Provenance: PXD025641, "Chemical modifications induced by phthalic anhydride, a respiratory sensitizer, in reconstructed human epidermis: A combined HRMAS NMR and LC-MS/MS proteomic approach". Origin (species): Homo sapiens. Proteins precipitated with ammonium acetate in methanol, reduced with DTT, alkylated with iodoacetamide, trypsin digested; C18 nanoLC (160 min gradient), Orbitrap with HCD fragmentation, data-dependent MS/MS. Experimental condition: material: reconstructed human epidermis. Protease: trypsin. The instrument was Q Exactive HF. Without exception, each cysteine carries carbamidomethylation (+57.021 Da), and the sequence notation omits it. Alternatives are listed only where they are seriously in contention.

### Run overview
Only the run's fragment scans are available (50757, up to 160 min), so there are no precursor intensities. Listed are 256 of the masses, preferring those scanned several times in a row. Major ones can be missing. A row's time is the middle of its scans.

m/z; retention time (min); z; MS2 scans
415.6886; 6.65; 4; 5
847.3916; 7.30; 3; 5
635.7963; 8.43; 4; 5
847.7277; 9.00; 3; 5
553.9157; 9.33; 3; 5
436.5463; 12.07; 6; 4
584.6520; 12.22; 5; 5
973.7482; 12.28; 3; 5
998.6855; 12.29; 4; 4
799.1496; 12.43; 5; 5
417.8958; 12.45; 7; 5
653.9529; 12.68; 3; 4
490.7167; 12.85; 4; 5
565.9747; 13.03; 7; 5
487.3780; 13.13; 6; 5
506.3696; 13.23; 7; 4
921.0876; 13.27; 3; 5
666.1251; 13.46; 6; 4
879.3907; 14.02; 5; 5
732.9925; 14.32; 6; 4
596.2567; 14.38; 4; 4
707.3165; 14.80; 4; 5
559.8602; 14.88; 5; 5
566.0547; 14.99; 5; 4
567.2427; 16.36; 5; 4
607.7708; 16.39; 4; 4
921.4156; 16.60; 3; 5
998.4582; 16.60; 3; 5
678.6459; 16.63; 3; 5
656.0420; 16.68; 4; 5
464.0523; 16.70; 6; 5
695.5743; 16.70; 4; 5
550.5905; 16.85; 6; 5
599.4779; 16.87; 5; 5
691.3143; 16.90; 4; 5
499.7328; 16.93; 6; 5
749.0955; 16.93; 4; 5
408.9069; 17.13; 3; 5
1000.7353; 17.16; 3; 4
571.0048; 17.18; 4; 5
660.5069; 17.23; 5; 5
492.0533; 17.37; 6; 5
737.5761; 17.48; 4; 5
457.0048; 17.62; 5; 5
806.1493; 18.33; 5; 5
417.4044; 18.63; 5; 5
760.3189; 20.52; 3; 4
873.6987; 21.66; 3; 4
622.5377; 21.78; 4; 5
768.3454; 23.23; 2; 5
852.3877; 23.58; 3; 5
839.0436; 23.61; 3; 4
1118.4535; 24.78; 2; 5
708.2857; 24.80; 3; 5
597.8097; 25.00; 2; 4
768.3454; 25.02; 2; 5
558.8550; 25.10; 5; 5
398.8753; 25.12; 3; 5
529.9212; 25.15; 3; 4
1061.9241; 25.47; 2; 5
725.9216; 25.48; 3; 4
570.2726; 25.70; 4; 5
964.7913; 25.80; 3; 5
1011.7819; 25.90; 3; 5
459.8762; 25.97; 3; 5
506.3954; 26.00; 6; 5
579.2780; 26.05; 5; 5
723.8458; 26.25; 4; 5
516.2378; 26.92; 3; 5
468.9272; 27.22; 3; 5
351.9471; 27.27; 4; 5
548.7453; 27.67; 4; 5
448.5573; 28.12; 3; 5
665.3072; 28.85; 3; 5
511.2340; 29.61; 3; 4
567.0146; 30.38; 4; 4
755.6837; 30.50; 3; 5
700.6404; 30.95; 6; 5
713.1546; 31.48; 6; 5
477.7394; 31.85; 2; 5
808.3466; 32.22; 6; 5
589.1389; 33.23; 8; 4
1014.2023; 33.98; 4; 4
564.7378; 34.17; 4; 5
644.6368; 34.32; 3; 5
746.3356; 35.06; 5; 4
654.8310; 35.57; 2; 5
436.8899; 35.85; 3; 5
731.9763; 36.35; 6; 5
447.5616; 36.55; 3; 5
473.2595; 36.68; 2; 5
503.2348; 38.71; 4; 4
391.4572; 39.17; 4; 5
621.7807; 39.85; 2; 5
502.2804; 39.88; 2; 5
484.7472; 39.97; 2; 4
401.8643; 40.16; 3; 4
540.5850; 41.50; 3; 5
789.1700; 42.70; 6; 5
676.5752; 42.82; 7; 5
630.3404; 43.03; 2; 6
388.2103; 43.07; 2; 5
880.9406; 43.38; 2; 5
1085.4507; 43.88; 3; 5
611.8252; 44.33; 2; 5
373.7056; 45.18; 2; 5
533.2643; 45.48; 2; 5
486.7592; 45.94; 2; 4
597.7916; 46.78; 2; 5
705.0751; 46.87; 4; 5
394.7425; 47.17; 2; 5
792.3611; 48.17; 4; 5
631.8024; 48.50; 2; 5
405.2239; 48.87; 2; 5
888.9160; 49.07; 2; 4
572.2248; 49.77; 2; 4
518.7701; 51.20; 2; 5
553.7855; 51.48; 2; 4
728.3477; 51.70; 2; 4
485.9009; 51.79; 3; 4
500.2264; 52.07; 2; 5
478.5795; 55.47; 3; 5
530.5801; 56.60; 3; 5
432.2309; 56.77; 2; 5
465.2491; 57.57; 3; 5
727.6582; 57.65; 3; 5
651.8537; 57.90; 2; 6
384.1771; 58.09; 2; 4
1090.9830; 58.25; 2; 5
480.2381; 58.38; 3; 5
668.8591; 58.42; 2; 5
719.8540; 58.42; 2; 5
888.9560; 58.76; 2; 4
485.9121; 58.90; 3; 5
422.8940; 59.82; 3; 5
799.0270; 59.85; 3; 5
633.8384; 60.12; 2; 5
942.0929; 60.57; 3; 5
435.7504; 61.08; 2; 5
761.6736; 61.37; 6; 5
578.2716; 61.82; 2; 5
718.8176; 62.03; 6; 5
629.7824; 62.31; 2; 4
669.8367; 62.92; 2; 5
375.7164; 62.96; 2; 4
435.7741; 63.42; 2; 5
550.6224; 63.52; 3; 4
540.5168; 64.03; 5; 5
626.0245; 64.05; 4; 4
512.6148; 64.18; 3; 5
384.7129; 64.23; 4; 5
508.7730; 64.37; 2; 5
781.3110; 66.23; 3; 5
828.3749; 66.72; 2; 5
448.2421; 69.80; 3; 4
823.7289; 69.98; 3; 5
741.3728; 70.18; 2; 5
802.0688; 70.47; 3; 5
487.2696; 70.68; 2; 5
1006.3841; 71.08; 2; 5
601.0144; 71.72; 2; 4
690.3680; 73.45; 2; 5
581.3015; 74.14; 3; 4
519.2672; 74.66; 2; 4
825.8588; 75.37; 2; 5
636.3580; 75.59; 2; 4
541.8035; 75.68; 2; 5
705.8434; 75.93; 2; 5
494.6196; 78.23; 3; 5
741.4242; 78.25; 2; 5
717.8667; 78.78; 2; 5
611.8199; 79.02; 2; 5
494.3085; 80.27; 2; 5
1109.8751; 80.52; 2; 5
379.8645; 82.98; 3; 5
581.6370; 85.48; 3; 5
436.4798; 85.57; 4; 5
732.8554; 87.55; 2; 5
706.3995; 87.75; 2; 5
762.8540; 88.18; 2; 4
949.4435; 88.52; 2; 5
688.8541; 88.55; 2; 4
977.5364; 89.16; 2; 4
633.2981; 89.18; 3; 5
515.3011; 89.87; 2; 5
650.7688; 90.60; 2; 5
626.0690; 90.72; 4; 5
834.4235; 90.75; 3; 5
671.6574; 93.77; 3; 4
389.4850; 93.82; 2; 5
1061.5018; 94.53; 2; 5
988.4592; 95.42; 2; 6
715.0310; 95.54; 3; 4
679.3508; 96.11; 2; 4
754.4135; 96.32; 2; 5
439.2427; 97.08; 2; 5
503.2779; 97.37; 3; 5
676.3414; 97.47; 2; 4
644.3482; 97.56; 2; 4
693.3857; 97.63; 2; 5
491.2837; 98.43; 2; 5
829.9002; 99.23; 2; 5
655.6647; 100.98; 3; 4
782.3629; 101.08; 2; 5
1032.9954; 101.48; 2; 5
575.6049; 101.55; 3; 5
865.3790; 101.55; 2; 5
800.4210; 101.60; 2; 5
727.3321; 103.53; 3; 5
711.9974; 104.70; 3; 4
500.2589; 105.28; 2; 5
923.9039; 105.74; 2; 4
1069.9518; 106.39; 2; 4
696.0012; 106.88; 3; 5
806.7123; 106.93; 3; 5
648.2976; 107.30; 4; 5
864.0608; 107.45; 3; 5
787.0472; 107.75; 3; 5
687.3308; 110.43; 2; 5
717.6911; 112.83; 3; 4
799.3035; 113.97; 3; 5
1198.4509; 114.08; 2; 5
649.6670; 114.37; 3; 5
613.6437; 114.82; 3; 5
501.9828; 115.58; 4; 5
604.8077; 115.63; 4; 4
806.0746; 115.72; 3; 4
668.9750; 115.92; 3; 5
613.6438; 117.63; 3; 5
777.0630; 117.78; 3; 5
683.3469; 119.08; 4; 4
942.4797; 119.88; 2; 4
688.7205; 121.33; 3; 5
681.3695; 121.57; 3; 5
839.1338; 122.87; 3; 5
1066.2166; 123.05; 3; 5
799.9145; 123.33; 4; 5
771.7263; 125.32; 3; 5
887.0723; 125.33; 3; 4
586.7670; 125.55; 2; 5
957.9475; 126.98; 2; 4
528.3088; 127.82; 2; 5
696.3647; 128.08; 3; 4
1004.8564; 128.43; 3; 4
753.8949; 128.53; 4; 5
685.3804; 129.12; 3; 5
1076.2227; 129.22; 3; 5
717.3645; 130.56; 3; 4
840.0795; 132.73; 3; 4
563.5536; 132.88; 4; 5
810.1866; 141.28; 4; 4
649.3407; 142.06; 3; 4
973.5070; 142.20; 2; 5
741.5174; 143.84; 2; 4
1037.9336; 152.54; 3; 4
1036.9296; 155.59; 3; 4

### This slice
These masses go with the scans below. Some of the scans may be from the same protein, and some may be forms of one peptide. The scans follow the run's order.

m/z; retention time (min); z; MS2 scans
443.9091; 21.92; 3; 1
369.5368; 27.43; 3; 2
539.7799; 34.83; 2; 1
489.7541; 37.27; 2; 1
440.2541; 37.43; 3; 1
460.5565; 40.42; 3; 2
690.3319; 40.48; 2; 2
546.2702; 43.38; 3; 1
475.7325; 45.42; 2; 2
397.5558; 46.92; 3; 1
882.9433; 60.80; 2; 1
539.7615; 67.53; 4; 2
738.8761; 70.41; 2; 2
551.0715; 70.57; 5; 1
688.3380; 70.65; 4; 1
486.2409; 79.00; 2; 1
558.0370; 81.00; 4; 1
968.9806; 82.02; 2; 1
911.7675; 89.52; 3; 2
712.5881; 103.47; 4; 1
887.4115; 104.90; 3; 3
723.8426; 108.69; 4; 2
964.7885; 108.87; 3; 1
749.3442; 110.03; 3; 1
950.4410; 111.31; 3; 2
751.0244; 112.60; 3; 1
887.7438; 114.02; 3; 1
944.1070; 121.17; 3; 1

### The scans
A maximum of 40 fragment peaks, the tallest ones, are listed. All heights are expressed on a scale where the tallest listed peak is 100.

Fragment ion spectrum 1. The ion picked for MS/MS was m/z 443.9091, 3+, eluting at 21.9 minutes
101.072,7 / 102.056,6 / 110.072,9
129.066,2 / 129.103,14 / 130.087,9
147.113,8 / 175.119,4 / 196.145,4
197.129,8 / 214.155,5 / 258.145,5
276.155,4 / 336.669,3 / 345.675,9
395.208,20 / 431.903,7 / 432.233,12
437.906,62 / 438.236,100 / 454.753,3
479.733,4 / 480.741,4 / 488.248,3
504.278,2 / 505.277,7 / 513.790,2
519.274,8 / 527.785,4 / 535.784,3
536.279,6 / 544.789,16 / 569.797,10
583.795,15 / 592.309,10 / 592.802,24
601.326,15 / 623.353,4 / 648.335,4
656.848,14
Ions assigned: y1 +K at 147.113, y2 +E at 276.155, y5^2 +ERE at 345.675, y7^2 +RE at 488.248, y8^2 +L at 544.789, y9^2 +L at 601.326, b8^2 at 527.785, b9^2 +E at 592.309, y1-H2O at 129.103, y1-NH3 at 130.087, y2-H2O at 258.145, y5-H2O^2 at 336.669, y7-NH3^2 at 479.733, y8-H2O^2 at 535.784, y8-NH3^2 at 536.279, b5-NH3 at 623.353, b7-NH3^2 at 454.753, b8-NH3^2 at 519.274, b9-NH3^2 at 583.795, a1 at 101.072, a2 at 214.155, precursor-H2O^3 at 437.906, precursor-NH3^3 at 438.236, Imm-E at 102.056
First choice: QLLREEREEK (0.99)
Protein: Trichohyalin (TCHH, Q07283)

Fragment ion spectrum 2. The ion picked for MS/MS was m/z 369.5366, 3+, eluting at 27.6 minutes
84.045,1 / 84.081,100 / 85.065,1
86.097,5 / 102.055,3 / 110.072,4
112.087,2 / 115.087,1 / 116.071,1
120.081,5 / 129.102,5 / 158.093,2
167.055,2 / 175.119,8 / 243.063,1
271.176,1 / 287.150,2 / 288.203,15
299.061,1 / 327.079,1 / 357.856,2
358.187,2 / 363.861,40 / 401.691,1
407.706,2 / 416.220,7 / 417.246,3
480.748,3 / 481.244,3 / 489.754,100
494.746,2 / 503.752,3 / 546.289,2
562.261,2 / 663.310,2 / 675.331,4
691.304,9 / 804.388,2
Ions assigned: y1 +R at 175.119, y2 +L at 288.203, y3 +E at 417.246, y4 +E at 546.289, y5 +E at 675.331, y6^2 +R at 416.220, y7^2 +F at 489.754, y1-NH3 at 158.093, y2-NH3 at 271.176, y6-NH3^2 at 407.706, y7-H2O^2 at 480.748, y7-NH3^2 at 481.244, b6-NH3^2 at 401.691, precursor-NH3^3 at 363.861, internal FREE at 562.261, Imm-E-H2O at 84.045, Imm-K-NH3 at 84.081, Imm-L/I at 86.097, Imm-E at 102.055, Imm-R-NH3 at 112.087, Imm-F at 120.081
First choice: KFREEELR (0.99)
Protein: Trichohyalin (TCHH, Q07283)

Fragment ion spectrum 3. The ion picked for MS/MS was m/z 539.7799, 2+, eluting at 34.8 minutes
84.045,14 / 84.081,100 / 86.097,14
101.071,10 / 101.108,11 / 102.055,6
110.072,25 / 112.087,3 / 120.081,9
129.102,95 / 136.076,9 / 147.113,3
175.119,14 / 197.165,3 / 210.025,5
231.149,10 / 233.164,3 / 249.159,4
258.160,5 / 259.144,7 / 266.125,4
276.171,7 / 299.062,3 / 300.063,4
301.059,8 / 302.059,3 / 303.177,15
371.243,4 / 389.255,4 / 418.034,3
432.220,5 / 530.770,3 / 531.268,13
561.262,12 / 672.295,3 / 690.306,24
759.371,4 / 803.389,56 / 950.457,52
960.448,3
Ions assigned: y1 +R at 175.119, y2 +Q at 303.177, y3 +E at 432.220, y4 +E at 561.262, y5 +E at 690.306, y6 +L at 803.389, y7 +F at 950.457, b2 +KF at 276.171, b3 +L at 389.255, y5-H2O at 672.295, b2-H2O at 258.160, b2-NH3 at 259.144, b3-H2O at 371.243, a1 at 101.108, precursor-H2O^2 at 530.770, precursor-NH3^2 at 531.268, Imm-E-H2O at 84.045, Imm-K-NH3 at 84.081, Imm-L/I at 86.097, Imm-Q at 101.071, Imm-E at 102.055, Imm-R-NH3 at 112.087, Imm-F at 120.081
First choice: KFLEEEQR (0.99)
Protein: Trichohyalin (TCHH, Q07283)

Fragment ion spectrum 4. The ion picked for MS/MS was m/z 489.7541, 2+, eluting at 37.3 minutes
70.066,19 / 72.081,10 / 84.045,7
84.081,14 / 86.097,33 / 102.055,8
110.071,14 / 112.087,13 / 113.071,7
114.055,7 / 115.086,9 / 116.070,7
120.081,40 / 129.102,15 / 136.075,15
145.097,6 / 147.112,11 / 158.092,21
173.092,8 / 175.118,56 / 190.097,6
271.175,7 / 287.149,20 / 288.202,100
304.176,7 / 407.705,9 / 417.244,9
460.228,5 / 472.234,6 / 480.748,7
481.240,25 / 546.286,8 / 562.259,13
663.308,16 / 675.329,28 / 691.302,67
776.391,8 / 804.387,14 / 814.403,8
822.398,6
Compared with scan 2, the neutral mass is about 128.09 Da lighter. Shared peaks include that scan's y1, y2, y3, y4 and y5.
Ions assigned: y1 +R at 175.118, y2 +L at 288.202, y3 +E at 417.244, y4 +E at 546.286, y5 +E at 675.329, b2 +FR at 304.176, b4 +EE at 562.259, b5 +E at 691.302, b6 +L at 804.387, y1-NH3 at 158.092, y2-NH3 at 271.175, y6-NH3 at 814.403, y6-NH3^2 at 407.705, b2-NH3 at 287.149, a5 at 663.308, a6 at 776.391, precursor-H2O^2 at 480.748, precursor-NH3^2 at 481.240, Imm-E-H2O at 84.045, Imm-L/I at 86.097, Imm-E at 102.055, Imm-R-NH3 at 112.087, Imm-F at 120.081
First choice: FREEELR (0.99)
Protein: Trichohyalin (TCHH, Q07283)

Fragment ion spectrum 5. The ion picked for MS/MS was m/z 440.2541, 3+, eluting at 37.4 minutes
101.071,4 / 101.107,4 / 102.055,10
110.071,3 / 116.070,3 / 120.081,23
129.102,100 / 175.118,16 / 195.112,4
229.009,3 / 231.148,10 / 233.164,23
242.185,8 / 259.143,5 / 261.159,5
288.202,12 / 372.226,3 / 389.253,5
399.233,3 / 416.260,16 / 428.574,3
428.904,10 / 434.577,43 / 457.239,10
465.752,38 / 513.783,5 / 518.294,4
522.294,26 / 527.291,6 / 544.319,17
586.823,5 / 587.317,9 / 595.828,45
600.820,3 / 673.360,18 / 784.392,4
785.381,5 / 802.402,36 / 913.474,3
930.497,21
Ions assigned: y1 +R at 175.118, y2 +L at 288.202, y3 +Q at 416.260, y4 +Q at 544.319, y5 +E at 673.360, y6 +E at 802.402, y7 +K at 930.497, y7^2 at 465.752, y8^2 +L at 522.294, y9^2 +F at 595.828, b3 +KFL at 389.253, y3-NH3 at 399.233, y4-NH3 at 527.291, y6-H2O at 784.392, y6-NH3 at 785.381, y7-NH3 at 913.474, y7-NH3^2 at 457.239, y8-NH3^2 at 513.783, y9-H2O^2 at 586.823, y9-NH3^2 at 587.317, b2-NH3 at 259.143, b3-NH3 at 372.226, a1 at 101.107, precursor-NH3^3 at 434.577, internal FL-CO at 233.164, internal LK at 242.185, internal FL at 261.159, internal FLKE at 518.294, Imm-Q at 101.071, Imm-E at 102.055, Imm-F at 120.081
First choice: KFLKEEQQLR (0.99)
Protein: Trichohyalin (TCHH, Q07283)

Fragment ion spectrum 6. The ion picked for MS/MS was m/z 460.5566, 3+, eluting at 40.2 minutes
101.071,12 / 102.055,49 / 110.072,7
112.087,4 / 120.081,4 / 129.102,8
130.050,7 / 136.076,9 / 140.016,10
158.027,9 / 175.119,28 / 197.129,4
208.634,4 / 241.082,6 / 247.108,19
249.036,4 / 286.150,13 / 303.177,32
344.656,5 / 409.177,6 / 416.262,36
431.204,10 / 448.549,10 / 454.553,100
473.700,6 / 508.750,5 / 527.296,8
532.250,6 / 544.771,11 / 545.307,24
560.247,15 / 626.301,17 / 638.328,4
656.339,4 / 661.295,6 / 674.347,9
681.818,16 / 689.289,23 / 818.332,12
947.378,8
Ions assigned: y1 +R at 175.119, y2 +Q at 303.177, y3 +L at 416.262, y3^2 at 208.634, y4 +E at 545.307, y5 +E at 674.347, y8^2 +REE at 544.771, y9^2 +Y at 626.301, y2-NH3 at 286.150, y4-H2O at 527.296, y5-H2O at 656.339, b3-NH3 at 431.204, b4-NH3 at 560.247, b5-NH3 at 689.289, b5-H2O^2 at 344.656, b6-NH3 at 818.332, b6-H2O^2 at 409.177, b7-NH3 at 947.378, b7-H2O^2 at 473.700, a1 at 101.071, precursor-H2O^3 at 454.553, Imm-E at 102.055, Imm-R-NH3 at 112.087, Imm-Y at 136.076
First choice: QYREEEELQR (0.99)
Protein: Trichohyalin (TCHH, Q07283)

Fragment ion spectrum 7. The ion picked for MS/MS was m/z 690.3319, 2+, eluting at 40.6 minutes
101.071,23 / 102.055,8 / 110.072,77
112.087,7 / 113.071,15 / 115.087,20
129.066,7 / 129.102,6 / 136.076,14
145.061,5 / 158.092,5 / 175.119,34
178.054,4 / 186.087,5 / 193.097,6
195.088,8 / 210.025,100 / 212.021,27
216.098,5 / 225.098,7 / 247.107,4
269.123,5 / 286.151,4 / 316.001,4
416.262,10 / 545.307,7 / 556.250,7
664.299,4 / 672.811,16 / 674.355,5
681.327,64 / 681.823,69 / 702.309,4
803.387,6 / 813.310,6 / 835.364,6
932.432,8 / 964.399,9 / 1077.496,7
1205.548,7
The same neutral mass as scan 6, at another charge and at about the same time. Shared peaks include that scan's y1, y3, y4 and y5.
Ions assigned: y1 +R at 175.119, y3 +LQ at 416.262, y4 +E at 545.307, y5 +E at 674.355, y6 +E at 803.387, y7 +E at 932.432, b6 at 835.364, b7 +E at 964.399, b8 +L at 1077.496, b9 +Q at 1205.548, y1-NH3 at 158.092, y2-NH3 at 286.151, a1 at 101.071, precursor-H2O^2 at 681.327, precursor-NH3^2 at 681.823, Imm-E at 102.055, Imm-R-NH3 at 112.087, Imm-Y at 136.076
First choice: QYREEEELQR (0.99)
Protein: Trichohyalin (TCHH, Q07283)

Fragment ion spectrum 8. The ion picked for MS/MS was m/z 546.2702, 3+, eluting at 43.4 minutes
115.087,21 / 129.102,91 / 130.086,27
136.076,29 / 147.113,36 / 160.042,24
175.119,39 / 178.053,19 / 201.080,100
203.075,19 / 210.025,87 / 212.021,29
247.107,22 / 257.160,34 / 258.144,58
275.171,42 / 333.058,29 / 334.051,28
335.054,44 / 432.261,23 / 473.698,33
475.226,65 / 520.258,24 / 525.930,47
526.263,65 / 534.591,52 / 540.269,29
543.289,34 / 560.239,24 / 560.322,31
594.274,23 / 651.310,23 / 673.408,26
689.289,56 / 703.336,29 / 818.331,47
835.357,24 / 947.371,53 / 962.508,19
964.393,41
Relative to scan 7, the neutral mass is about 257.14 Da heavier. Recurring here: scan 7's b6 and b7. Shifted by that mass: scan 7's y1 to 432.261 (y3 here), y3 to 673.408 (y5 here).
Ions assigned: y1 +K at 147.113, y2 +Q at 275.171, y3 +R[+0.9840] at 432.261, y4 +Q at 560.322, y5 +L at 673.408, b6 at 835.357, b7 +E at 964.393, y1-H2O at 129.102, y1-NH3 at 130.086, y2-H2O at 257.160, y2-NH3 at 258.144, y4-NH3 at 543.289, b4-NH3 at 560.239, b5-NH3 at 689.289, b6-NH3 at 818.331, b7-NH3 at 947.371, b7-H2O^2 at 473.698, b9-H2O^2 at 594.274, precursor-H2O^3 at 540.269, Imm-Y at 136.076
First choice: QYREEEELQR[+0.9840]QK (0.90)
Protein: Trichohyalin (TCHH, Q07283)

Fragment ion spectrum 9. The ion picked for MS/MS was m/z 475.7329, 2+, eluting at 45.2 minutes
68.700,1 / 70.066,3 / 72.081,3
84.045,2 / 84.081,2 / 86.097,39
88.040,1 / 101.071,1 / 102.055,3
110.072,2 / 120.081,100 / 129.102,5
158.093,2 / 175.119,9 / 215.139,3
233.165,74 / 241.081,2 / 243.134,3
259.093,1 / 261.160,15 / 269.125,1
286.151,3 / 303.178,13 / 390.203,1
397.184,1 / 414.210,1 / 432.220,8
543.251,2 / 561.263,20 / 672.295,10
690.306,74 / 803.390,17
Compared with scan 3, the neutral mass is about 128.09 Da lighter. The peaks in common include scan 3's y1, y2, y3, y4, y5 and y6. Shifted by that mass: that scan's b3 to 261.160 (b2 here).
Ions assigned: y1 +R at 175.119, y2 +Q at 303.178, y3 +E at 432.220, y4 +E at 561.263, y5 +E at 690.306, y6 +L at 803.390, b2 +FL at 261.160, b3 +E at 390.203, y1-NH3 at 158.093, y2-NH3 at 286.151, y3-H2O at 414.210, y4-H2O at 543.251, y5-H2O at 672.295, a2 at 233.165, internal LE-CO at 215.139, internal EE-H2O at 241.081, internal LE at 243.134, internal EE at 259.093, Imm-E-H2O at 84.045, Imm-L/I at 86.097, Imm-Q at 101.071, Imm-E at 102.055, Imm-F at 120.081
First choice: FLEEEQR (0.99)
Protein: Trichohyalin (TCHH, Q07283)

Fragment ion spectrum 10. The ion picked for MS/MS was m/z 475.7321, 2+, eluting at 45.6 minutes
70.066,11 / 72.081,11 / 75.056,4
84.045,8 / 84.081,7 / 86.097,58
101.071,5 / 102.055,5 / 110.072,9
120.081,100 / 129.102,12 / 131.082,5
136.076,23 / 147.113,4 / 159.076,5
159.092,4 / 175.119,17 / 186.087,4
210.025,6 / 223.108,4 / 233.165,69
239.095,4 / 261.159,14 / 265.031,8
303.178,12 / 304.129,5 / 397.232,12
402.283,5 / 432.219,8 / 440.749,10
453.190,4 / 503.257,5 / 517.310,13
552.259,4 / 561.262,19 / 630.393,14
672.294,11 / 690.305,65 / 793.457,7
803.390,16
Same precursor as scan 9 and at about the same time. Shared peaks include that scan's b2, y1, y2, y3, y4, y5 and y6.
Ions assigned: y1 +R at 175.119, y2 +Q at 303.178, y3 +E at 432.219, y4 +E at 561.262, y5 +E at 690.305, y6 +L at 803.390, b2 +FL at 261.159, y5-H2O at 672.294, a2 at 233.165, Imm-E-H2O at 84.045, Imm-L/I at 86.097, Imm-Q at 101.071, Imm-E at 102.055, Imm-F at 120.081
First choice: FLEEEQR (0.99)
Protein: Trichohyalin (TCHH, Q07283)

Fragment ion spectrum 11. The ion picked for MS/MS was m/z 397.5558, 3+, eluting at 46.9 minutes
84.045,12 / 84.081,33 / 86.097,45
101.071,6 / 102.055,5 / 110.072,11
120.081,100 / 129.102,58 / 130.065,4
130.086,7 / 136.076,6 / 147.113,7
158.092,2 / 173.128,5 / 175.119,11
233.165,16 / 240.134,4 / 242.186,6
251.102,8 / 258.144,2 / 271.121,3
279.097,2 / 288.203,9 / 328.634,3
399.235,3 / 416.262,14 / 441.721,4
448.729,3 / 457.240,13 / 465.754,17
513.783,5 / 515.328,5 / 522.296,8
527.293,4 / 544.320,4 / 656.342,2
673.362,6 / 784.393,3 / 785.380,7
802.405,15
Against scan 5, the neutral mass is about 128.09 Da lighter. Recurring here: scan 5's y1, y2, y3, y4, y5, y6, y7^2 and y8^2.
Ions assigned: y1 +R at 175.119, y2 +L at 288.203, y3 +Q at 416.262, y4 +Q at 544.320, y5 +E at 673.362, y6 +E at 802.405, y7^2 +K at 465.754, y8^2 +L at 522.296, y1-NH3 at 158.092, y3-NH3 at 399.235, y4-NH3 at 527.293, y5-NH3 at 656.342, y6-H2O at 784.393, y6-NH3 at 785.380, y7-NH3^2 at 457.240, y8-NH3^2 at 513.783, a2 at 233.165, internal KE-H2O at 240.134, internal LK at 242.186, internal KE at 258.144, Imm-E-H2O at 84.045, Imm-K-NH3 at 84.081, Imm-L/I at 86.097, Imm-Q at 101.071, Imm-E at 102.055, Imm-F at 120.081
First choice: FLKEEQQLR (0.99)
Protein: Trichohyalin (TCHH, Q07283)

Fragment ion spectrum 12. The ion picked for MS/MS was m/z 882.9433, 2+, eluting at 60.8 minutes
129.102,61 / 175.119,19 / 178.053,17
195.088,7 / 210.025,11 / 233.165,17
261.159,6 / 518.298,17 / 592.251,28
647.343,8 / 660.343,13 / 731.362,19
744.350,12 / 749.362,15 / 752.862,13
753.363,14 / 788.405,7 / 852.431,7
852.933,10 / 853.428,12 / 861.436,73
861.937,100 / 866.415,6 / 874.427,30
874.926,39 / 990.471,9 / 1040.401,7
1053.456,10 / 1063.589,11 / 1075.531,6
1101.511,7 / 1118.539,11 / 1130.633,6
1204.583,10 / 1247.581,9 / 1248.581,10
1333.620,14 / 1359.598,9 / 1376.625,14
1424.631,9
Compared with scan 11, this peptide measures about 574.23 Da heavier. Shared peaks include that scan's y1. Shifted by that mass, divided by the ion's charge: scan 11's y3 to 990.471 (y7 here), y4 to 1118.539 (y8 here), y5 to 1247.581 (y9 here), y6 to 1376.625 (y10 here), y7^2 to 752.862 (y11^2 here).
Ions assigned: y1 +R at 175.119, y4 +CQE at 592.251, y6 +LR at 861.436, y7 +Q[+0.9840] at 990.471, y8 +Q at 1118.539, y9 +E at 1247.581, y10 +E at 1376.625, y11^2 +K at 752.862, b2 +FL at 261.159, b4 +KE at 518.298, b5 +E at 647.343, b11^2 at 731.362, y8-NH3 at 1101.511, y10-NH3 at 1359.598, y11-NH3^2 at 744.350, a2 at 233.165, precursor-NH3^2 at 874.427, y11^2 isotope at 753.363, precursor-NH3^2 isotope at 874.926, y9 isotope at 1248.581
First choice: FLKEEQQ[+0.9840]LRCQER (0.60); alternatively FLKEEQQLR[+0.9840]CQER (0.20)
These differ only in where the modification sits.
Protein: Trichohyalin (TCHH, Q07283)

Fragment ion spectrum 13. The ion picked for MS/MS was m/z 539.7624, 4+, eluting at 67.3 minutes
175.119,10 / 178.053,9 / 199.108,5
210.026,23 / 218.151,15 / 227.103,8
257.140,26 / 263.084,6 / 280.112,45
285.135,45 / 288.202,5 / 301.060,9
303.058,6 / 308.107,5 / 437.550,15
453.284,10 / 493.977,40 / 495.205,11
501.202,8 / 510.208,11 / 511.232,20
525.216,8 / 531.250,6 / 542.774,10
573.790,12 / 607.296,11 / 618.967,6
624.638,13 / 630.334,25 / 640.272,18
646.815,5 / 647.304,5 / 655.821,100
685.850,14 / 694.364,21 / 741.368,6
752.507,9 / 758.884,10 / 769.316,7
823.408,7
Ions assigned: y2 +AK at 218.151, y9^2 at 573.790, y10^2 +L at 630.334, y11^2 +Q at 694.364, y12^2 +E at 758.884, y13^2 +E at 823.408, y15^3 +PE at 624.638, b2 +HF at 285.135, b4 +PE at 511.232, b5 +E at 640.272, b6 +E at 769.316, y11-NH3^2 at 685.850, a2 at 257.140
First choice: HFPEEEQLEREEQKEAK (0.90)
Protein: Trichohyalin (TCHH, Q07283)

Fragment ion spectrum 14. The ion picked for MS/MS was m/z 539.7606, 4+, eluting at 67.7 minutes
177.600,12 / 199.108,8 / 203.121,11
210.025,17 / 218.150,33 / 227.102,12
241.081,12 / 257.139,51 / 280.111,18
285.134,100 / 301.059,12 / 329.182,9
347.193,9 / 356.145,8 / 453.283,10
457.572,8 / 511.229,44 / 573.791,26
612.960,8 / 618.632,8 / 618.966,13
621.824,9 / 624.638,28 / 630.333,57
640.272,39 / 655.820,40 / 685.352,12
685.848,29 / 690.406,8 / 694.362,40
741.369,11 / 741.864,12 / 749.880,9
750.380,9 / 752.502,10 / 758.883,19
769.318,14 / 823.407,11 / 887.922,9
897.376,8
The same precursor as scan 13 and at about the same time. The peaks in common include that scan's b6, y2, y9^2, y10^2, y11^2, y12^2, y13^2 and y15^3.
Ions assigned: y2 +AK at 218.150, y3 +E at 347.193, y9^2 at 573.791, y10^2 +L at 630.333, y11^2 +Q at 694.362, y12^2 +E at 758.883, y13^2 +E at 823.407, y14^2 +E at 887.922, y15^3 +P at 624.638, b2 +HF at 285.134, b4 +PE at 511.229, b5 +E at 640.272, b6 +E at 769.318, b7 +Q at 897.376, y3-H2O at 329.182, y10-NH3^2 at 621.824, y11-H2O^2 at 685.352, y11-NH3^2 at 685.848, y12-H2O^2 at 749.880, a2 at 257.139, internal PE-CO at 199.108, internal PE at 227.102, internal PEE at 356.145, y12-H2O^2 isotope at 750.380
First choice: HFPEEEQLEREEQKEAK (0.99)
Protein: Trichohyalin (TCHH, Q07283)

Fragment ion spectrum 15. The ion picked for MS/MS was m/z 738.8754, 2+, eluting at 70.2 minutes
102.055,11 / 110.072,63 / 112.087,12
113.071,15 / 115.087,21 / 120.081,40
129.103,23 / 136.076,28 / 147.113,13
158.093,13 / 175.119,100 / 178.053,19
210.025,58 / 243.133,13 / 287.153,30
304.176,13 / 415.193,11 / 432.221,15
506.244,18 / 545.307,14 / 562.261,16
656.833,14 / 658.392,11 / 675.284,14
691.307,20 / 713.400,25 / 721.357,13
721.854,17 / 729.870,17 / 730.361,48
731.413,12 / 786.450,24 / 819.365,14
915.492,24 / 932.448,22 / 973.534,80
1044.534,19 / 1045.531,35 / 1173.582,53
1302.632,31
Ions assigned: y1 +R at 175.119, y3 +QE at 432.221, y4 +L at 545.307, y5 +L at 658.392, y6 +Q at 786.450, y7 +E at 915.492, y8 +E at 1044.534, b2 +FR at 304.176, b4 +EE at 562.261, b5 +E at 691.307, b6 +Q at 819.365, b7 +L at 932.448, b8 +L at 1045.531, b9 +Q at 1173.582, b10 +E at 1302.632, y1-NH3 at 158.093, y3-NH3 at 415.193, y10-NH3^2 at 656.833, b2-NH3 at 287.153, precursor-H2O^2 at 729.870, precursor-NH3^2 at 730.361, Imm-E at 102.055, Imm-R-NH3 at 112.087, Imm-F at 120.081
First choice: FREEEQLLQER (0.99)
Protein: Trichohyalin (TCHH, Q07283)

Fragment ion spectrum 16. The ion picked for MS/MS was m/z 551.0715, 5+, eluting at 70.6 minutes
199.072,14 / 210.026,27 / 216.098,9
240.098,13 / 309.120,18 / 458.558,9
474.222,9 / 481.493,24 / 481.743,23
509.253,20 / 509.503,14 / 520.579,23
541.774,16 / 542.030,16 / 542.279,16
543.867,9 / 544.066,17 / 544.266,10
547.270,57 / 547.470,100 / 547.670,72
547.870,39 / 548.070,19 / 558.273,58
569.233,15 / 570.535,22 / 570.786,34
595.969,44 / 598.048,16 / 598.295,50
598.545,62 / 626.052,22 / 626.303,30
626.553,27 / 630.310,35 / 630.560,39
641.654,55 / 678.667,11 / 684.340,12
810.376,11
Ions assigned: y10^3 at 458.558, y12^3 +GE at 520.579, y13^3 +L at 558.273, y14^3 +L at 595.969, y15^3 +H at 641.654, y16^3 +Q at 684.340, b2 +QS at 216.098, b17^3 at 678.667, b2-NH3 at 199.072, b5-H2O at 569.233, b7-H2O at 810.376, b8-H2O^2 at 474.222, precursor-H2O^5 at 547.270, precursor-NH3^5 at 547.470, precursor-NH3^5 isotope at 547.670, precursor-NH3^5 2nd isotope at 547.870, precursor-NH3^5 3rd isotope at 548.070
First choice: QSQQDLQHLLGEQQERDREQER picked at isotope +1 (0.75)
Protein: Trichohyalin (TCHH, Q07283), if the peptide is right

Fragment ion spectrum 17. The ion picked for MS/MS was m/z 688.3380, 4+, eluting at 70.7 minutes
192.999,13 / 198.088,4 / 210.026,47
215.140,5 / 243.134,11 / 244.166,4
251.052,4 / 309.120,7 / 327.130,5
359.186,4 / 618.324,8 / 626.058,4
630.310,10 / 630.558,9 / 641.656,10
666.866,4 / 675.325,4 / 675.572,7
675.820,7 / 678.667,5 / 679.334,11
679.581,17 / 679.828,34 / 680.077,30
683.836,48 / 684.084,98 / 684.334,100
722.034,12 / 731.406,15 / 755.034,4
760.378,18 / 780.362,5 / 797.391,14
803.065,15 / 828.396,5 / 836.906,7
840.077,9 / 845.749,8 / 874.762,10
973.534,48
Ions assigned: y5^2 at 359.186, y12^2 at 780.362, y13^2 +L at 836.906, y15^3 +HL at 641.656, y16^3 +Q at 684.334, y17^3 +L at 722.034, y18^3 +D at 760.378, y19^3 +Q at 803.065, y20^3 +Q at 845.749, y21^3 +S at 874.762, b7 at 828.396, b17^3 at 678.667, b2-H2O at 198.088, b3-NH3 at 327.130, precursor-H2O^4 at 683.836, precursor-NH3^4 at 684.084
First choice: QSQQDLQHLLGEQQERDREQER (0.90)
Protein: Trichohyalin (TCHH, Q07283)

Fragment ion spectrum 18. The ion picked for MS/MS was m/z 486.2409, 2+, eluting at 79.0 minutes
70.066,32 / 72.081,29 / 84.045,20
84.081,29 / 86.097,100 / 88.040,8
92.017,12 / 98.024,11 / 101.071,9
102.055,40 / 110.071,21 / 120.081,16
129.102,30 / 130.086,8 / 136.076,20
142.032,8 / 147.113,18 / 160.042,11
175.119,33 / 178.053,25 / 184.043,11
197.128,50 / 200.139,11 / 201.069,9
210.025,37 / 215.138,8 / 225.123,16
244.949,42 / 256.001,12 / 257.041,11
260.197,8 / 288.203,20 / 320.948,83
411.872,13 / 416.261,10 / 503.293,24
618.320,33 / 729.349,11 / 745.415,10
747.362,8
Ions assigned: y1 +R at 175.119, y2 +L at 288.203, y3 +Q at 416.261, y4 +S at 503.293, y5 +D at 618.320, y6 +E at 747.362, b2 +[-17.0265]-QL at 225.123, y6-H2O at 729.349, a1 at 84.045, a2 at 197.128, Imm-L/I at 86.097, Imm-D at 88.040, Imm-Q at 101.071, Imm-E at 102.055
First choice: [-17.0265]-QLEDSQLR (0.90)
Protein: Trichohyalin (TCHH, Q07283)

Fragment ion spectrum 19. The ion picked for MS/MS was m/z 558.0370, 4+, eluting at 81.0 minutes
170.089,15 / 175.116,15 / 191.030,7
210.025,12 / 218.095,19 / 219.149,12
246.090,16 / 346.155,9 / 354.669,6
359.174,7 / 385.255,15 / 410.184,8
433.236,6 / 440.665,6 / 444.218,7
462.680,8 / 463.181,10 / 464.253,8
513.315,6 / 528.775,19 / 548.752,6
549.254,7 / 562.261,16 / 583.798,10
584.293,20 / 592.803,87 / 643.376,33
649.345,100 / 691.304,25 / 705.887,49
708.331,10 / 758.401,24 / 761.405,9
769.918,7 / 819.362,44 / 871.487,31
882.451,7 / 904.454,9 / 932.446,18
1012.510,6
Compared with scan 15, this peptide measures about 752.38 Da heavier. Recurring here: scan 15's b4, b5, b6, b7 and y1.
Ions assigned: y1 +R at 175.116, y3 +PL at 385.255, y4 +Q at 513.315, y7^2 +REE at 464.253, y8^2 +E at 528.775, y9^2 +Q at 592.803, y10^2 +L at 649.345, y10^3 at 433.236, y11^2 +L at 705.887, y12^2 +Q at 769.918, b4 at 562.261, b5 +E at 691.304, b5^2 at 346.155, b6 +Q at 819.362, b6^2 at 410.184, b7 +L at 932.446, y9-H2O^2 at 583.798, y9-NH3^2 at 584.293, y12-NH3^2 at 761.405, a7 at 904.454
First choice: FREEEQLLQEREEQPLR (0.99)
Protein: Trichohyalin (TCHH, Q07283)

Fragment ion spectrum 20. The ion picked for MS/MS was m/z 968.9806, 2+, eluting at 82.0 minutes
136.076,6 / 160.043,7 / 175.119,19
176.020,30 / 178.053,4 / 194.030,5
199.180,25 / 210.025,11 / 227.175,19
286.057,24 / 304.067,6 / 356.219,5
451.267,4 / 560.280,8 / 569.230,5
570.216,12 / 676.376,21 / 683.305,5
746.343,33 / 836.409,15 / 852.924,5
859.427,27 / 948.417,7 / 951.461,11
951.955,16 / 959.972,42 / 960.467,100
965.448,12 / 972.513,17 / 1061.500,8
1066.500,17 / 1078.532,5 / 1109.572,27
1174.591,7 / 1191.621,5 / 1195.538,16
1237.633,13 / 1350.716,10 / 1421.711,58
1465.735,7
Ions assigned: y1 +R at 175.119, y4 +QQE at 560.280, y6 +GE at 746.343, y7 +L at 859.427, y8 +L at 972.513, y9 +H at 1109.572, y10 +Q at 1237.633, y11 +L at 1350.716, y12 +D at 1465.735, b8 at 965.448, b9 +L at 1078.532, b10 +L at 1191.621, y14-NH3^2 at 852.924, b5-H2O at 569.230, b5-NH3 at 570.216, b6-NH3 at 683.305, b8-NH3 at 948.417, b9-NH3 at 1061.500, b10-NH3 at 1174.591, precursor-H2O^2 at 959.972, precursor-NH3^2 at 960.467, internal LL-CO at 199.180, internal LL at 227.175
First choice: QSQQDLQHLLGEQQER (0.99)
Protein: Trichohyalin (TCHH, Q07283)

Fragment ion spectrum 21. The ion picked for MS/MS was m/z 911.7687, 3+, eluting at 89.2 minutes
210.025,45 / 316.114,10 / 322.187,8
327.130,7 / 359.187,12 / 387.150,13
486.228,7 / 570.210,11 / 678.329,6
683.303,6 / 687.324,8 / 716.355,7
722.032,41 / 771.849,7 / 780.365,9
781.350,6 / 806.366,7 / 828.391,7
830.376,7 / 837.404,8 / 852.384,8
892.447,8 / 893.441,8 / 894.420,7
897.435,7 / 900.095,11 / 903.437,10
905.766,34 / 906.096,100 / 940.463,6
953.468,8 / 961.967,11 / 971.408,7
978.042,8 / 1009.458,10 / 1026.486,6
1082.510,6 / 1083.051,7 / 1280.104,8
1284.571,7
Ions assigned: y5^2 at 359.187, y10^2 at 687.324, y12^2 +GE at 780.365, y14^2 +LL at 893.441, y15^2 +H at 961.967, b3 +[-17.0265]-QSQ at 327.130, b5 +QD at 570.210, b6 +L at 683.303, b21^2 at 1280.104, y7-NH3^2 at 486.228, y10-H2O^2 at 678.329, y12-NH3^2 at 771.849, y13-NH3^2 at 828.391, y15-NH3^2 at 953.468, precursor-H2O^3 at 905.766, precursor-NH3^3 at 906.096, internal EQE at 387.150
First choice: [-17.0265]-QSQQDLQHLLGEQQERDREQER (0.90)
Protein: Trichohyalin (TCHH, Q07283)

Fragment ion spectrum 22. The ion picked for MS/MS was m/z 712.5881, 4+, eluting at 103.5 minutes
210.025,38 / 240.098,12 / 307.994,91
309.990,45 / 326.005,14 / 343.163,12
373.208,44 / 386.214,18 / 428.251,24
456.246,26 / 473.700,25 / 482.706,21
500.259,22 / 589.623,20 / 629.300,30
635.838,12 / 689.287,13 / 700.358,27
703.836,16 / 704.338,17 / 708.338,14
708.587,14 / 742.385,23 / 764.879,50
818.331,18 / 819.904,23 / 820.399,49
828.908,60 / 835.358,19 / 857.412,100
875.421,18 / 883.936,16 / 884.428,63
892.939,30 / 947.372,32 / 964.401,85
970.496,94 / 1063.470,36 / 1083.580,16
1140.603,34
Ions assigned: y3 +PEK at 373.208, y10^2 at 635.838, y11^2 +E at 700.358, y12^2 +E at 764.879, y13^2 +Q at 828.908, y14^2 +Q at 892.939, b6 at 835.358, b7 +E at 964.401, b7^2 at 482.706, b8 +V at 1063.470, y13-H2O^2 at 819.904, y13-NH3^2 at 820.399, y14-H2O^2 at 883.936, y14-NH3^2 at 884.428, b5-NH3 at 689.287, b6-NH3 at 818.331, b7-NH3 at 947.372, b7-H2O^2 at 473.700, precursor-NH3^4 at 708.338, precursor-NH3^4 isotope at 708.587
First choice: QYREEEEVQQEEEQLLREEPEK (0.90)
Protein: Trichohyalin (TCHH, Q07283)

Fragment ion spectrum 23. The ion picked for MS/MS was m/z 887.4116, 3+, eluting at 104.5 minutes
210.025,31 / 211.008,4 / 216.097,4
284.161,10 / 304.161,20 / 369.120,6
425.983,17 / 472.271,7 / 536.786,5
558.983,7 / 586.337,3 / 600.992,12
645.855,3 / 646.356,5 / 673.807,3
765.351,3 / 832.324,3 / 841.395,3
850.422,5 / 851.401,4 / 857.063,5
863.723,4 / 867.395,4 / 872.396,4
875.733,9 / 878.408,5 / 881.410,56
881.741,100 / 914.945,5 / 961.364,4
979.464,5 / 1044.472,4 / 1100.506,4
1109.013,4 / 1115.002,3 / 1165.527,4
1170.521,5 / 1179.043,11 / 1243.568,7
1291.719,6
Ions assigned: y2 +ER at 304.161, y7^2 at 472.271, y8^2 +E at 536.786, y13^2 at 850.422, y14^2 +E at 914.945, y15^2 +E at 979.464, b6 at 832.324, b7 +E at 961.364, b18^2 at 1179.043, b19^2 +E at 1243.568, b18-NH3^2 at 1170.521, precursor-H2O^3 at 881.410, precursor-NH3^3 at 881.741
First choice: QCREEEELQQEEEQLLREER (0.90)
Protein: Trichohyalin (TCHH, Q07283)

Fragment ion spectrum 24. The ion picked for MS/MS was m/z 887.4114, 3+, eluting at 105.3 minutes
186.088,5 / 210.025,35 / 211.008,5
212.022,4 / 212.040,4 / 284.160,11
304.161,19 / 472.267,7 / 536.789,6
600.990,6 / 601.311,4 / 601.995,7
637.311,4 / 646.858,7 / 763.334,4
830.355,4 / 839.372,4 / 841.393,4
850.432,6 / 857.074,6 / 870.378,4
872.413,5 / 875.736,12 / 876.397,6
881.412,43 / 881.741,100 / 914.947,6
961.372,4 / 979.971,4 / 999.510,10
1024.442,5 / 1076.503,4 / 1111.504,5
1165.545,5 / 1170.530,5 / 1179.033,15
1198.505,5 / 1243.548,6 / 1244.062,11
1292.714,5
The same precursor as scan 23. The peaks in common include that scan's b7, b18^2, b19^2, y2, y7^2, y8^2, y13^2 and y14^2.
Ions assigned: y2 +ER at 304.161, y7^2 at 472.267, y8^2 +E at 536.789, y9^2 +E at 601.311, y13^2 at 850.432, y14^2 +E at 914.947, b7 at 961.372, b18^2 at 1179.033, b19^2 +E at 1243.548, b18-NH3^2 at 1170.530, precursor-H2O^3 at 881.412, precursor-NH3^3 at 881.741
First choice: QCREEEELQQEEEQLLREER (0.90)
Protein: Trichohyalin (TCHH, Q07283)

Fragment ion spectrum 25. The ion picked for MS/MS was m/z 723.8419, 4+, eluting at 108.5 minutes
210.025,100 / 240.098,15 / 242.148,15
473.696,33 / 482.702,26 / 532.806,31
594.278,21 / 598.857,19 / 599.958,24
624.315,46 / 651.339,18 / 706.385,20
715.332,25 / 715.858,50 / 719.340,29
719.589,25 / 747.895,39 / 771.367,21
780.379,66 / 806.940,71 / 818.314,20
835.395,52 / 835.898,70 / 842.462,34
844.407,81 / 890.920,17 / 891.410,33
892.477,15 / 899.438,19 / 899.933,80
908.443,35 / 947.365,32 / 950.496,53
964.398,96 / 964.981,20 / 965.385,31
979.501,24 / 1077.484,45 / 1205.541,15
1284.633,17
Ions assigned: y10^2 at 651.339, y11^2 +E at 715.858, y12^2 +E at 780.379, y13^2 +Q at 844.407, y14^2 +Q at 908.443, y15^2 +L at 964.981, b7 at 964.398, b7^2 at 482.702, b8 +L at 1077.484, b9 +Q at 1205.541, y10-NH3 at 1284.633, y12-H2O^2 at 771.367, y13-NH3^2 at 835.898, y14-H2O^2 at 899.438, y14-NH3^2 at 899.933, b7-NH3 at 947.365, b7-H2O^2 at 473.696, precursor-H2O^4 at 719.340, precursor-NH3^4 at 719.589, internal LQ at 242.148
First choice: QYREEEELQQEEEQLLREEQEK (0.90)
Protein: Trichohyalin (TCHH, Q07283)

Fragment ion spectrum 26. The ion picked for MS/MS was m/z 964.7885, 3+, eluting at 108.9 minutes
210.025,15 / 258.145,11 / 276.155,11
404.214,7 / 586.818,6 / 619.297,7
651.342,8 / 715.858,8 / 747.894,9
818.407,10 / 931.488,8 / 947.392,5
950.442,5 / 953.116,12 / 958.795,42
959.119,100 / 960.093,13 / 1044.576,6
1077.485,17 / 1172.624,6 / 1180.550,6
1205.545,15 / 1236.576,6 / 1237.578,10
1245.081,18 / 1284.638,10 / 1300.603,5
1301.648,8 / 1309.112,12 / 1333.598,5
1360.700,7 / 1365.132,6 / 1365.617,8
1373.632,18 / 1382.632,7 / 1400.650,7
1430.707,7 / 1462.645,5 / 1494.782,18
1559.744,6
Same neutral mass as scan 25, at another charge and at about the same time. Shared peaks include that scan's b8, b9, y10^2 and y11^2.
Ions assigned: y2 +EK at 276.155, y3 +Q at 404.214, y6 +REE at 818.407, y7 +L at 931.488, y8 +L at 1044.576, y9 +Q at 1172.624, y9^2 at 586.818, y10 +E at 1301.648, y10^2 at 651.342, y11 +E at 1430.707, y11^2 at 715.858, y12 +E at 1559.744, y21^2 at 1382.632, b8 at 1077.485, b9 +Q at 1205.545, b10 +Q at 1333.598, b11 +E at 1462.645, b18^2 at 1180.550, b19^2 +E at 1245.081, b20^2 +Q at 1309.112, b21^2 +E at 1373.632, y2-H2O at 258.145, y10-NH3 at 1284.638, b7-NH3 at 947.392, b19-NH3^2 at 1236.576, b20-NH3^2 at 1300.603, b21-NH3^2 at 1365.132, precursor-H2O^3 at 958.795, precursor-NH3^3 at 959.119
First choice: QYREEEELQQEEEQLLREEQEK (0.99)
Protein: Trichohyalin (TCHH, Q07283)

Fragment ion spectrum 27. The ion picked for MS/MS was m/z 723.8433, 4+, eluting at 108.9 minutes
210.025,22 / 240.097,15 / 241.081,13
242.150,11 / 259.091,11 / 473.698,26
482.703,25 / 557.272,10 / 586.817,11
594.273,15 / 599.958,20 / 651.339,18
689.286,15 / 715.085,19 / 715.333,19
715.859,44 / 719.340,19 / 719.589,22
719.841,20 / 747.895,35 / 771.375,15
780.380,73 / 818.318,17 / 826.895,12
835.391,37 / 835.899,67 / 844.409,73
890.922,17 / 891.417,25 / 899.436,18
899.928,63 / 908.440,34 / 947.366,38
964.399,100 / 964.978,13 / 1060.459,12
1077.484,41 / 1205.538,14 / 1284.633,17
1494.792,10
Same neutral mass as scan 26, at another charge and at about the same time. Recurring here: that scan's b8, b9, y9^2, y10^2 and y11^2.
Ions assigned: y9^2 at 586.817, y10^2 +E at 651.339, y11^2 +E at 715.859, y12^2 +E at 780.380, y13^2 +Q at 844.409, y14^2 +Q at 908.440, y15^2 +L at 964.978, b7 at 964.399, b7^2 at 482.703, b8 +L at 1077.484, b9 +Q at 1205.538, y10-NH3 at 1284.633, y12-H2O^2 at 771.375, y13-NH3^2 at 835.899, y14-H2O^2 at 899.436, y14-NH3^2 at 899.928, b5-NH3 at 689.286, b7-NH3 at 947.366, b7-H2O^2 at 473.698, b8-NH3 at 1060.459, b9-H2O^2 at 594.273, precursor-H2O^4 at 719.340, precursor-NH3^4 at 719.589, internal EE-H2O at 241.081, internal LQ at 242.150, internal EE at 259.091, precursor-NH3^4 isotope at 719.841
First choice: QYREEEELQQEEEQLLREEQEK (0.90)
Protein: Trichohyalin (TCHH, Q07283)

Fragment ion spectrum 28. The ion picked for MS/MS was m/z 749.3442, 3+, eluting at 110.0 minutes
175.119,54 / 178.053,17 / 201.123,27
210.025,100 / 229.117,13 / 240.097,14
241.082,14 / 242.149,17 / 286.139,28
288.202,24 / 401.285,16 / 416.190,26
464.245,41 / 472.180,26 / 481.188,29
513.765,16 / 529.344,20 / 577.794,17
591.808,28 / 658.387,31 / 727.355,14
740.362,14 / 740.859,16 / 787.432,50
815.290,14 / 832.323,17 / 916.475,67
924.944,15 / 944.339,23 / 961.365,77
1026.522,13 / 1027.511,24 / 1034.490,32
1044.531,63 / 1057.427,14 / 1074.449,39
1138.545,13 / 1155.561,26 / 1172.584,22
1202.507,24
Ions assigned: y1 +R at 175.119, y2 +L at 288.202, y3 +L at 401.285, y4 +Q at 529.344, y5 +E at 658.387, y6 +E at 787.432, y7 +E at 916.475, y8 +Q at 1044.531, y9 +Q at 1172.584, b6 at 832.323, b7 +E at 961.365, b7^2 at 481.188, b8 +L at 1074.449, b9 +Q at 1202.507, y8-H2O at 1026.522, y8-NH3 at 1027.511, y8-H2O^2 at 513.765, y9-NH3 at 1155.561, y9-H2O^2 at 577.794, b6-NH3 at 815.290, b7-NH3 at 944.339, b7-H2O^2 at 472.180, b8-NH3 at 1057.427, internal LQ at 242.149
First choice: QCREEEELQQEEEQLLR (0.90)
Protein: Trichohyalin (TCHH, Q07283)

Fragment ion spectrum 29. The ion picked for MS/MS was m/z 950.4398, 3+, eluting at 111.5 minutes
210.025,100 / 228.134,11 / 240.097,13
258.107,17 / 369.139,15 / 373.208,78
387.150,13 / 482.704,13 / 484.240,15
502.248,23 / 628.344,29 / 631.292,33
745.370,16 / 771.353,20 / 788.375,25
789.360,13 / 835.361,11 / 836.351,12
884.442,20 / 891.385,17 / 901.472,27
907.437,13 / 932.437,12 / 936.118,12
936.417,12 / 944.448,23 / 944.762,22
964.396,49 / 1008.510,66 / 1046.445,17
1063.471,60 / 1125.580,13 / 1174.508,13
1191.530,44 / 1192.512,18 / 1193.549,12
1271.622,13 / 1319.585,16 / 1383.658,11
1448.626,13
Ions assigned: y3 +PEK at 373.208, y4 +E at 502.248, y5 +E at 631.292, b6 at 835.361, b7 +E at 964.396, b7^2 at 482.704, b8 +V at 1063.471, b9 +Q at 1191.530, b10 +Q at 1319.585, b11 +E at 1448.626, y4-H2O at 484.240, y9-NH3 at 1125.580, y11-NH3 at 1383.658, b8-NH3 at 1046.445, b9-NH3 at 1174.508, internal VQ at 228.134, internal QE-H2O at 240.097, internal QE at 258.107, internal QEE-H2O at 369.139, internal QEE at 387.150
First choice: QYREEEEVQQEEEQ[+0.9840]LLREEPEK picked at isotope +1 (0.80); alternatively QYREEEEVQQEEEQLLREEPEK picked at isotope +2 (0.10)
Deamidation and a 13C precursor both add about 1 Da.
Protein: Trichohyalin (TCHH, Q07283)

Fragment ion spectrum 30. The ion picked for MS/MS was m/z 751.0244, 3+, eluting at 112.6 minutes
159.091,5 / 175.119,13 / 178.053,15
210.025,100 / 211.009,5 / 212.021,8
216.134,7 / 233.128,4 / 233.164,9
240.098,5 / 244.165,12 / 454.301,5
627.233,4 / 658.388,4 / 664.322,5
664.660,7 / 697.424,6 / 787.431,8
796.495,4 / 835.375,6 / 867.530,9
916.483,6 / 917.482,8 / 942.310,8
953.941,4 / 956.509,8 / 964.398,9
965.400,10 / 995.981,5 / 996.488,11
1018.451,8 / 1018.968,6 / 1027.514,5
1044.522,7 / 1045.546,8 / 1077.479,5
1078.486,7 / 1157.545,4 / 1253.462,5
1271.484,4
Ions assigned: y1 +R at 175.119, y5 at 658.388, y6 +E at 787.431, y7 +E at 916.483, y8 +Q at 1044.522, b7 at 964.398, b8 +L at 1077.479, y8-NH3 at 1027.514, y7 isotope at 917.482, b7 isotope at 965.400, b8 isotope at 1078.486
First choice: QYREEEELQ[+0.9840]QEEEQLLR picked at isotope +1 (0.55); alternatively QYREEEELQQEEEQLLR picked at isotope +2 (0.25); alternatively QYREEEELQQ[+0.9840]EEEQLLR picked at isotope +1 (0.05); alternatively Q[+0.9840]YREEEELQQEEEQLLR picked at isotope +1 (0.05)
Deamidation and a 13C precursor both add about 1 Da.
Protein: Trichohyalin (TCHH, Q07283)

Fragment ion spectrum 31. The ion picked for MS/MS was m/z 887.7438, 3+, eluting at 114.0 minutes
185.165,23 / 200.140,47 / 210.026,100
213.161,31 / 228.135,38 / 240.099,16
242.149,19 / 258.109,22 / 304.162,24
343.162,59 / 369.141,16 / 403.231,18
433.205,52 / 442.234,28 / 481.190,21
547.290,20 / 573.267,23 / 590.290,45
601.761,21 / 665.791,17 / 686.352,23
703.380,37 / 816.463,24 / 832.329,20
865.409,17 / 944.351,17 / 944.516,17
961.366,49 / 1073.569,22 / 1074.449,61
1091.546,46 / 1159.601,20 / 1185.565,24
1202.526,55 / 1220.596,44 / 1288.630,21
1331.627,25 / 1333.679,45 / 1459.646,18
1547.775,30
Against scan 23, this peptide measures about 1.00 Da heavier. Shared peaks include scan 23's b6, b7 and y2.
Ions assigned: y2 +ER at 304.162, y3 +E at 433.205, y4 +R[+0.9840] at 590.290, y5 +L at 703.380, y6 +L at 816.463, y7 +Q at 944.516, y8 +E at 1073.569, y10 +EE at 1331.627, b6 at 832.329, b7 +E at 961.366, b7^2 at 481.190, b8 +L at 1074.449, b9 +Q at 1202.526, b9^2 at 601.761, b10^2 +Q at 665.791, y4-NH3 at 573.267, y5-NH3 at 686.352, y9-NH3 at 1185.565, b7-NH3 at 944.351, internal QE-H2O at 240.099, internal LQ at 242.149, internal QE at 258.109
First choice: QCREEEELQQEEEQLLR[+0.9840]EER (0.90)
Protein: Trichohyalin (TCHH, Q07283)

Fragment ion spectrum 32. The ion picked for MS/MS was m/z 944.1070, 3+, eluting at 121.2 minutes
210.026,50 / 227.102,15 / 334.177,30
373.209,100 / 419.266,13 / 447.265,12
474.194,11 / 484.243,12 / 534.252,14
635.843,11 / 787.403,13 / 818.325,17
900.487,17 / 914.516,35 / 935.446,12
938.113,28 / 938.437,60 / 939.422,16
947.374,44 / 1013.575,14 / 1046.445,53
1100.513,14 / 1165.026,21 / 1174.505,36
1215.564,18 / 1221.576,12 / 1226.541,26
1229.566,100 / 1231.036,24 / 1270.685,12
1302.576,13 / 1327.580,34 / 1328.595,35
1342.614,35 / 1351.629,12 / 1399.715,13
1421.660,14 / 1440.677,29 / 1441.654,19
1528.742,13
Compared with scan 22, this peptide measures about 17.02 Da lighter. Shared peaks include that scan's y3 and y10^2. Shifted by that mass, divided by the ion's charge: scan 22's b6 to 818.325, b7 to 947.374, b7^2 to 474.194, b8 to 1046.445.
Ions assigned: y3 +PEK at 373.209, y6 +REE at 787.403, y7 +L at 900.487, y8 +L at 1013.575, y10 +EQ at 1270.685, y10^2 at 635.843, y11 +E at 1399.715, y12 +E at 1528.742, b6 at 818.325, b7 +E at 947.374, b7^2 at 474.194, b8 +V at 1046.445, b9 +Q at 1174.505, b10 +Q at 1302.576, b17^2 at 1100.513, b18^2 +E at 1165.026, b19^2 +E at 1229.566, b21^2 +PE at 1342.614, y4-H2O at 484.243, y21-NH3^2 at 1351.629, precursor-H2O^3 at 938.113, precursor-NH3^3 at 938.437, internal EP at 227.102
First choice: [-17.0265]-QYREEEEVQQEEEQLLREEPEK (0.99)
Protein: Trichohyalin (TCHH, Q07283)

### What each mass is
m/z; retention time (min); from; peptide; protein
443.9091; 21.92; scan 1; QLLREEREEK; TCHH
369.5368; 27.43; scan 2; KFREEELR; TCHH
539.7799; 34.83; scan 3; KFLEEEQR; TCHH
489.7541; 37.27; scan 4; FREEELR; TCHH
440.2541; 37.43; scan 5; KFLKEEQQLR; TCHH
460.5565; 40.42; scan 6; QYREEEELQR; TCHH
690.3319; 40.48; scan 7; QYREEEELQR; TCHH
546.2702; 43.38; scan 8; QYREEEELQR[+0.9840]QK; TCHH
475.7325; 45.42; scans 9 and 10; FLEEEQR; TCHH
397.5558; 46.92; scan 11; FLKEEQQLR; TCHH
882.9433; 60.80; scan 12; FLKEEQQ[+0.9840]LRCQER (site uncertain); TCHH
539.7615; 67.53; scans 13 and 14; HFPEEEQLEREEQKEAK; TCHH
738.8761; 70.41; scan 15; FREEEQLLQER; TCHH
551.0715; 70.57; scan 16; QSQQDLQHLLGEQQERDREQER picked at isotope +1 (uncertain); TCHH, if the peptide is right
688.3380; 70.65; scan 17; QSQQDLQHLLGEQQERDREQER; TCHH
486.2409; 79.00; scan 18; [-17.0265]-QLEDSQLR; TCHH
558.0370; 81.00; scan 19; FREEEQLLQEREEQPLR; TCHH
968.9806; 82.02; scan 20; QSQQDLQHLLGEQQER; TCHH
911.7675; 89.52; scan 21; [-17.0265]-QSQQDLQHLLGEQQERDREQER; TCHH
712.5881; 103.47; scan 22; QYREEEEVQQEEEQLLREEPEK; TCHH
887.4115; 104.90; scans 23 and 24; QCREEEELQQEEEQLLREER; TCHH
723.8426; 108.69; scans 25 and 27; QYREEEELQQEEEQLLREEQEK; TCHH
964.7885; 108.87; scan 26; QYREEEELQQEEEQLLREEQEK; TCHH
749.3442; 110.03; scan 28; QCREEEELQQEEEQLLR; TCHH
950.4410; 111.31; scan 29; QYREEEEVQQEEEQ[+0.9840]LLREEPEK picked at isotope +1 (uncertain); TCHH
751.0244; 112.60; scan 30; QYREEEELQ[+0.9840]QEEEQLLR picked at isotope +1 (uncertain); TCHH
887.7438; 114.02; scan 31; QCREEEELQQEEEQLLR[+0.9840]EER; TCHH
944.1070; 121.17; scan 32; [-17.0265]-QYREEEEVQQEEEQLLREEPEK; TCHH

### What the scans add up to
- Scans 1, 2, 3, 4, 5, 6, 7, 8, 9, 10, 11, 12, 13, 14, 15, 17, 18, 19, 20, 21, 22, 23, 24, 25, 26, 27, 28, 29, 30, 31 and 32: 21 peptides of Trichohyalin (TCHH, Q07283). These scans cover residues 1109-1128, 1139-1160, 1169-1190, 1198-1209, 1252-1259, 1262-1283, 1292-1308, 1319-1328, 1338-1354, 1361-1368, 1375-1382 and 1391-1404 of its 1943 residues. Scan 16 may belong here too.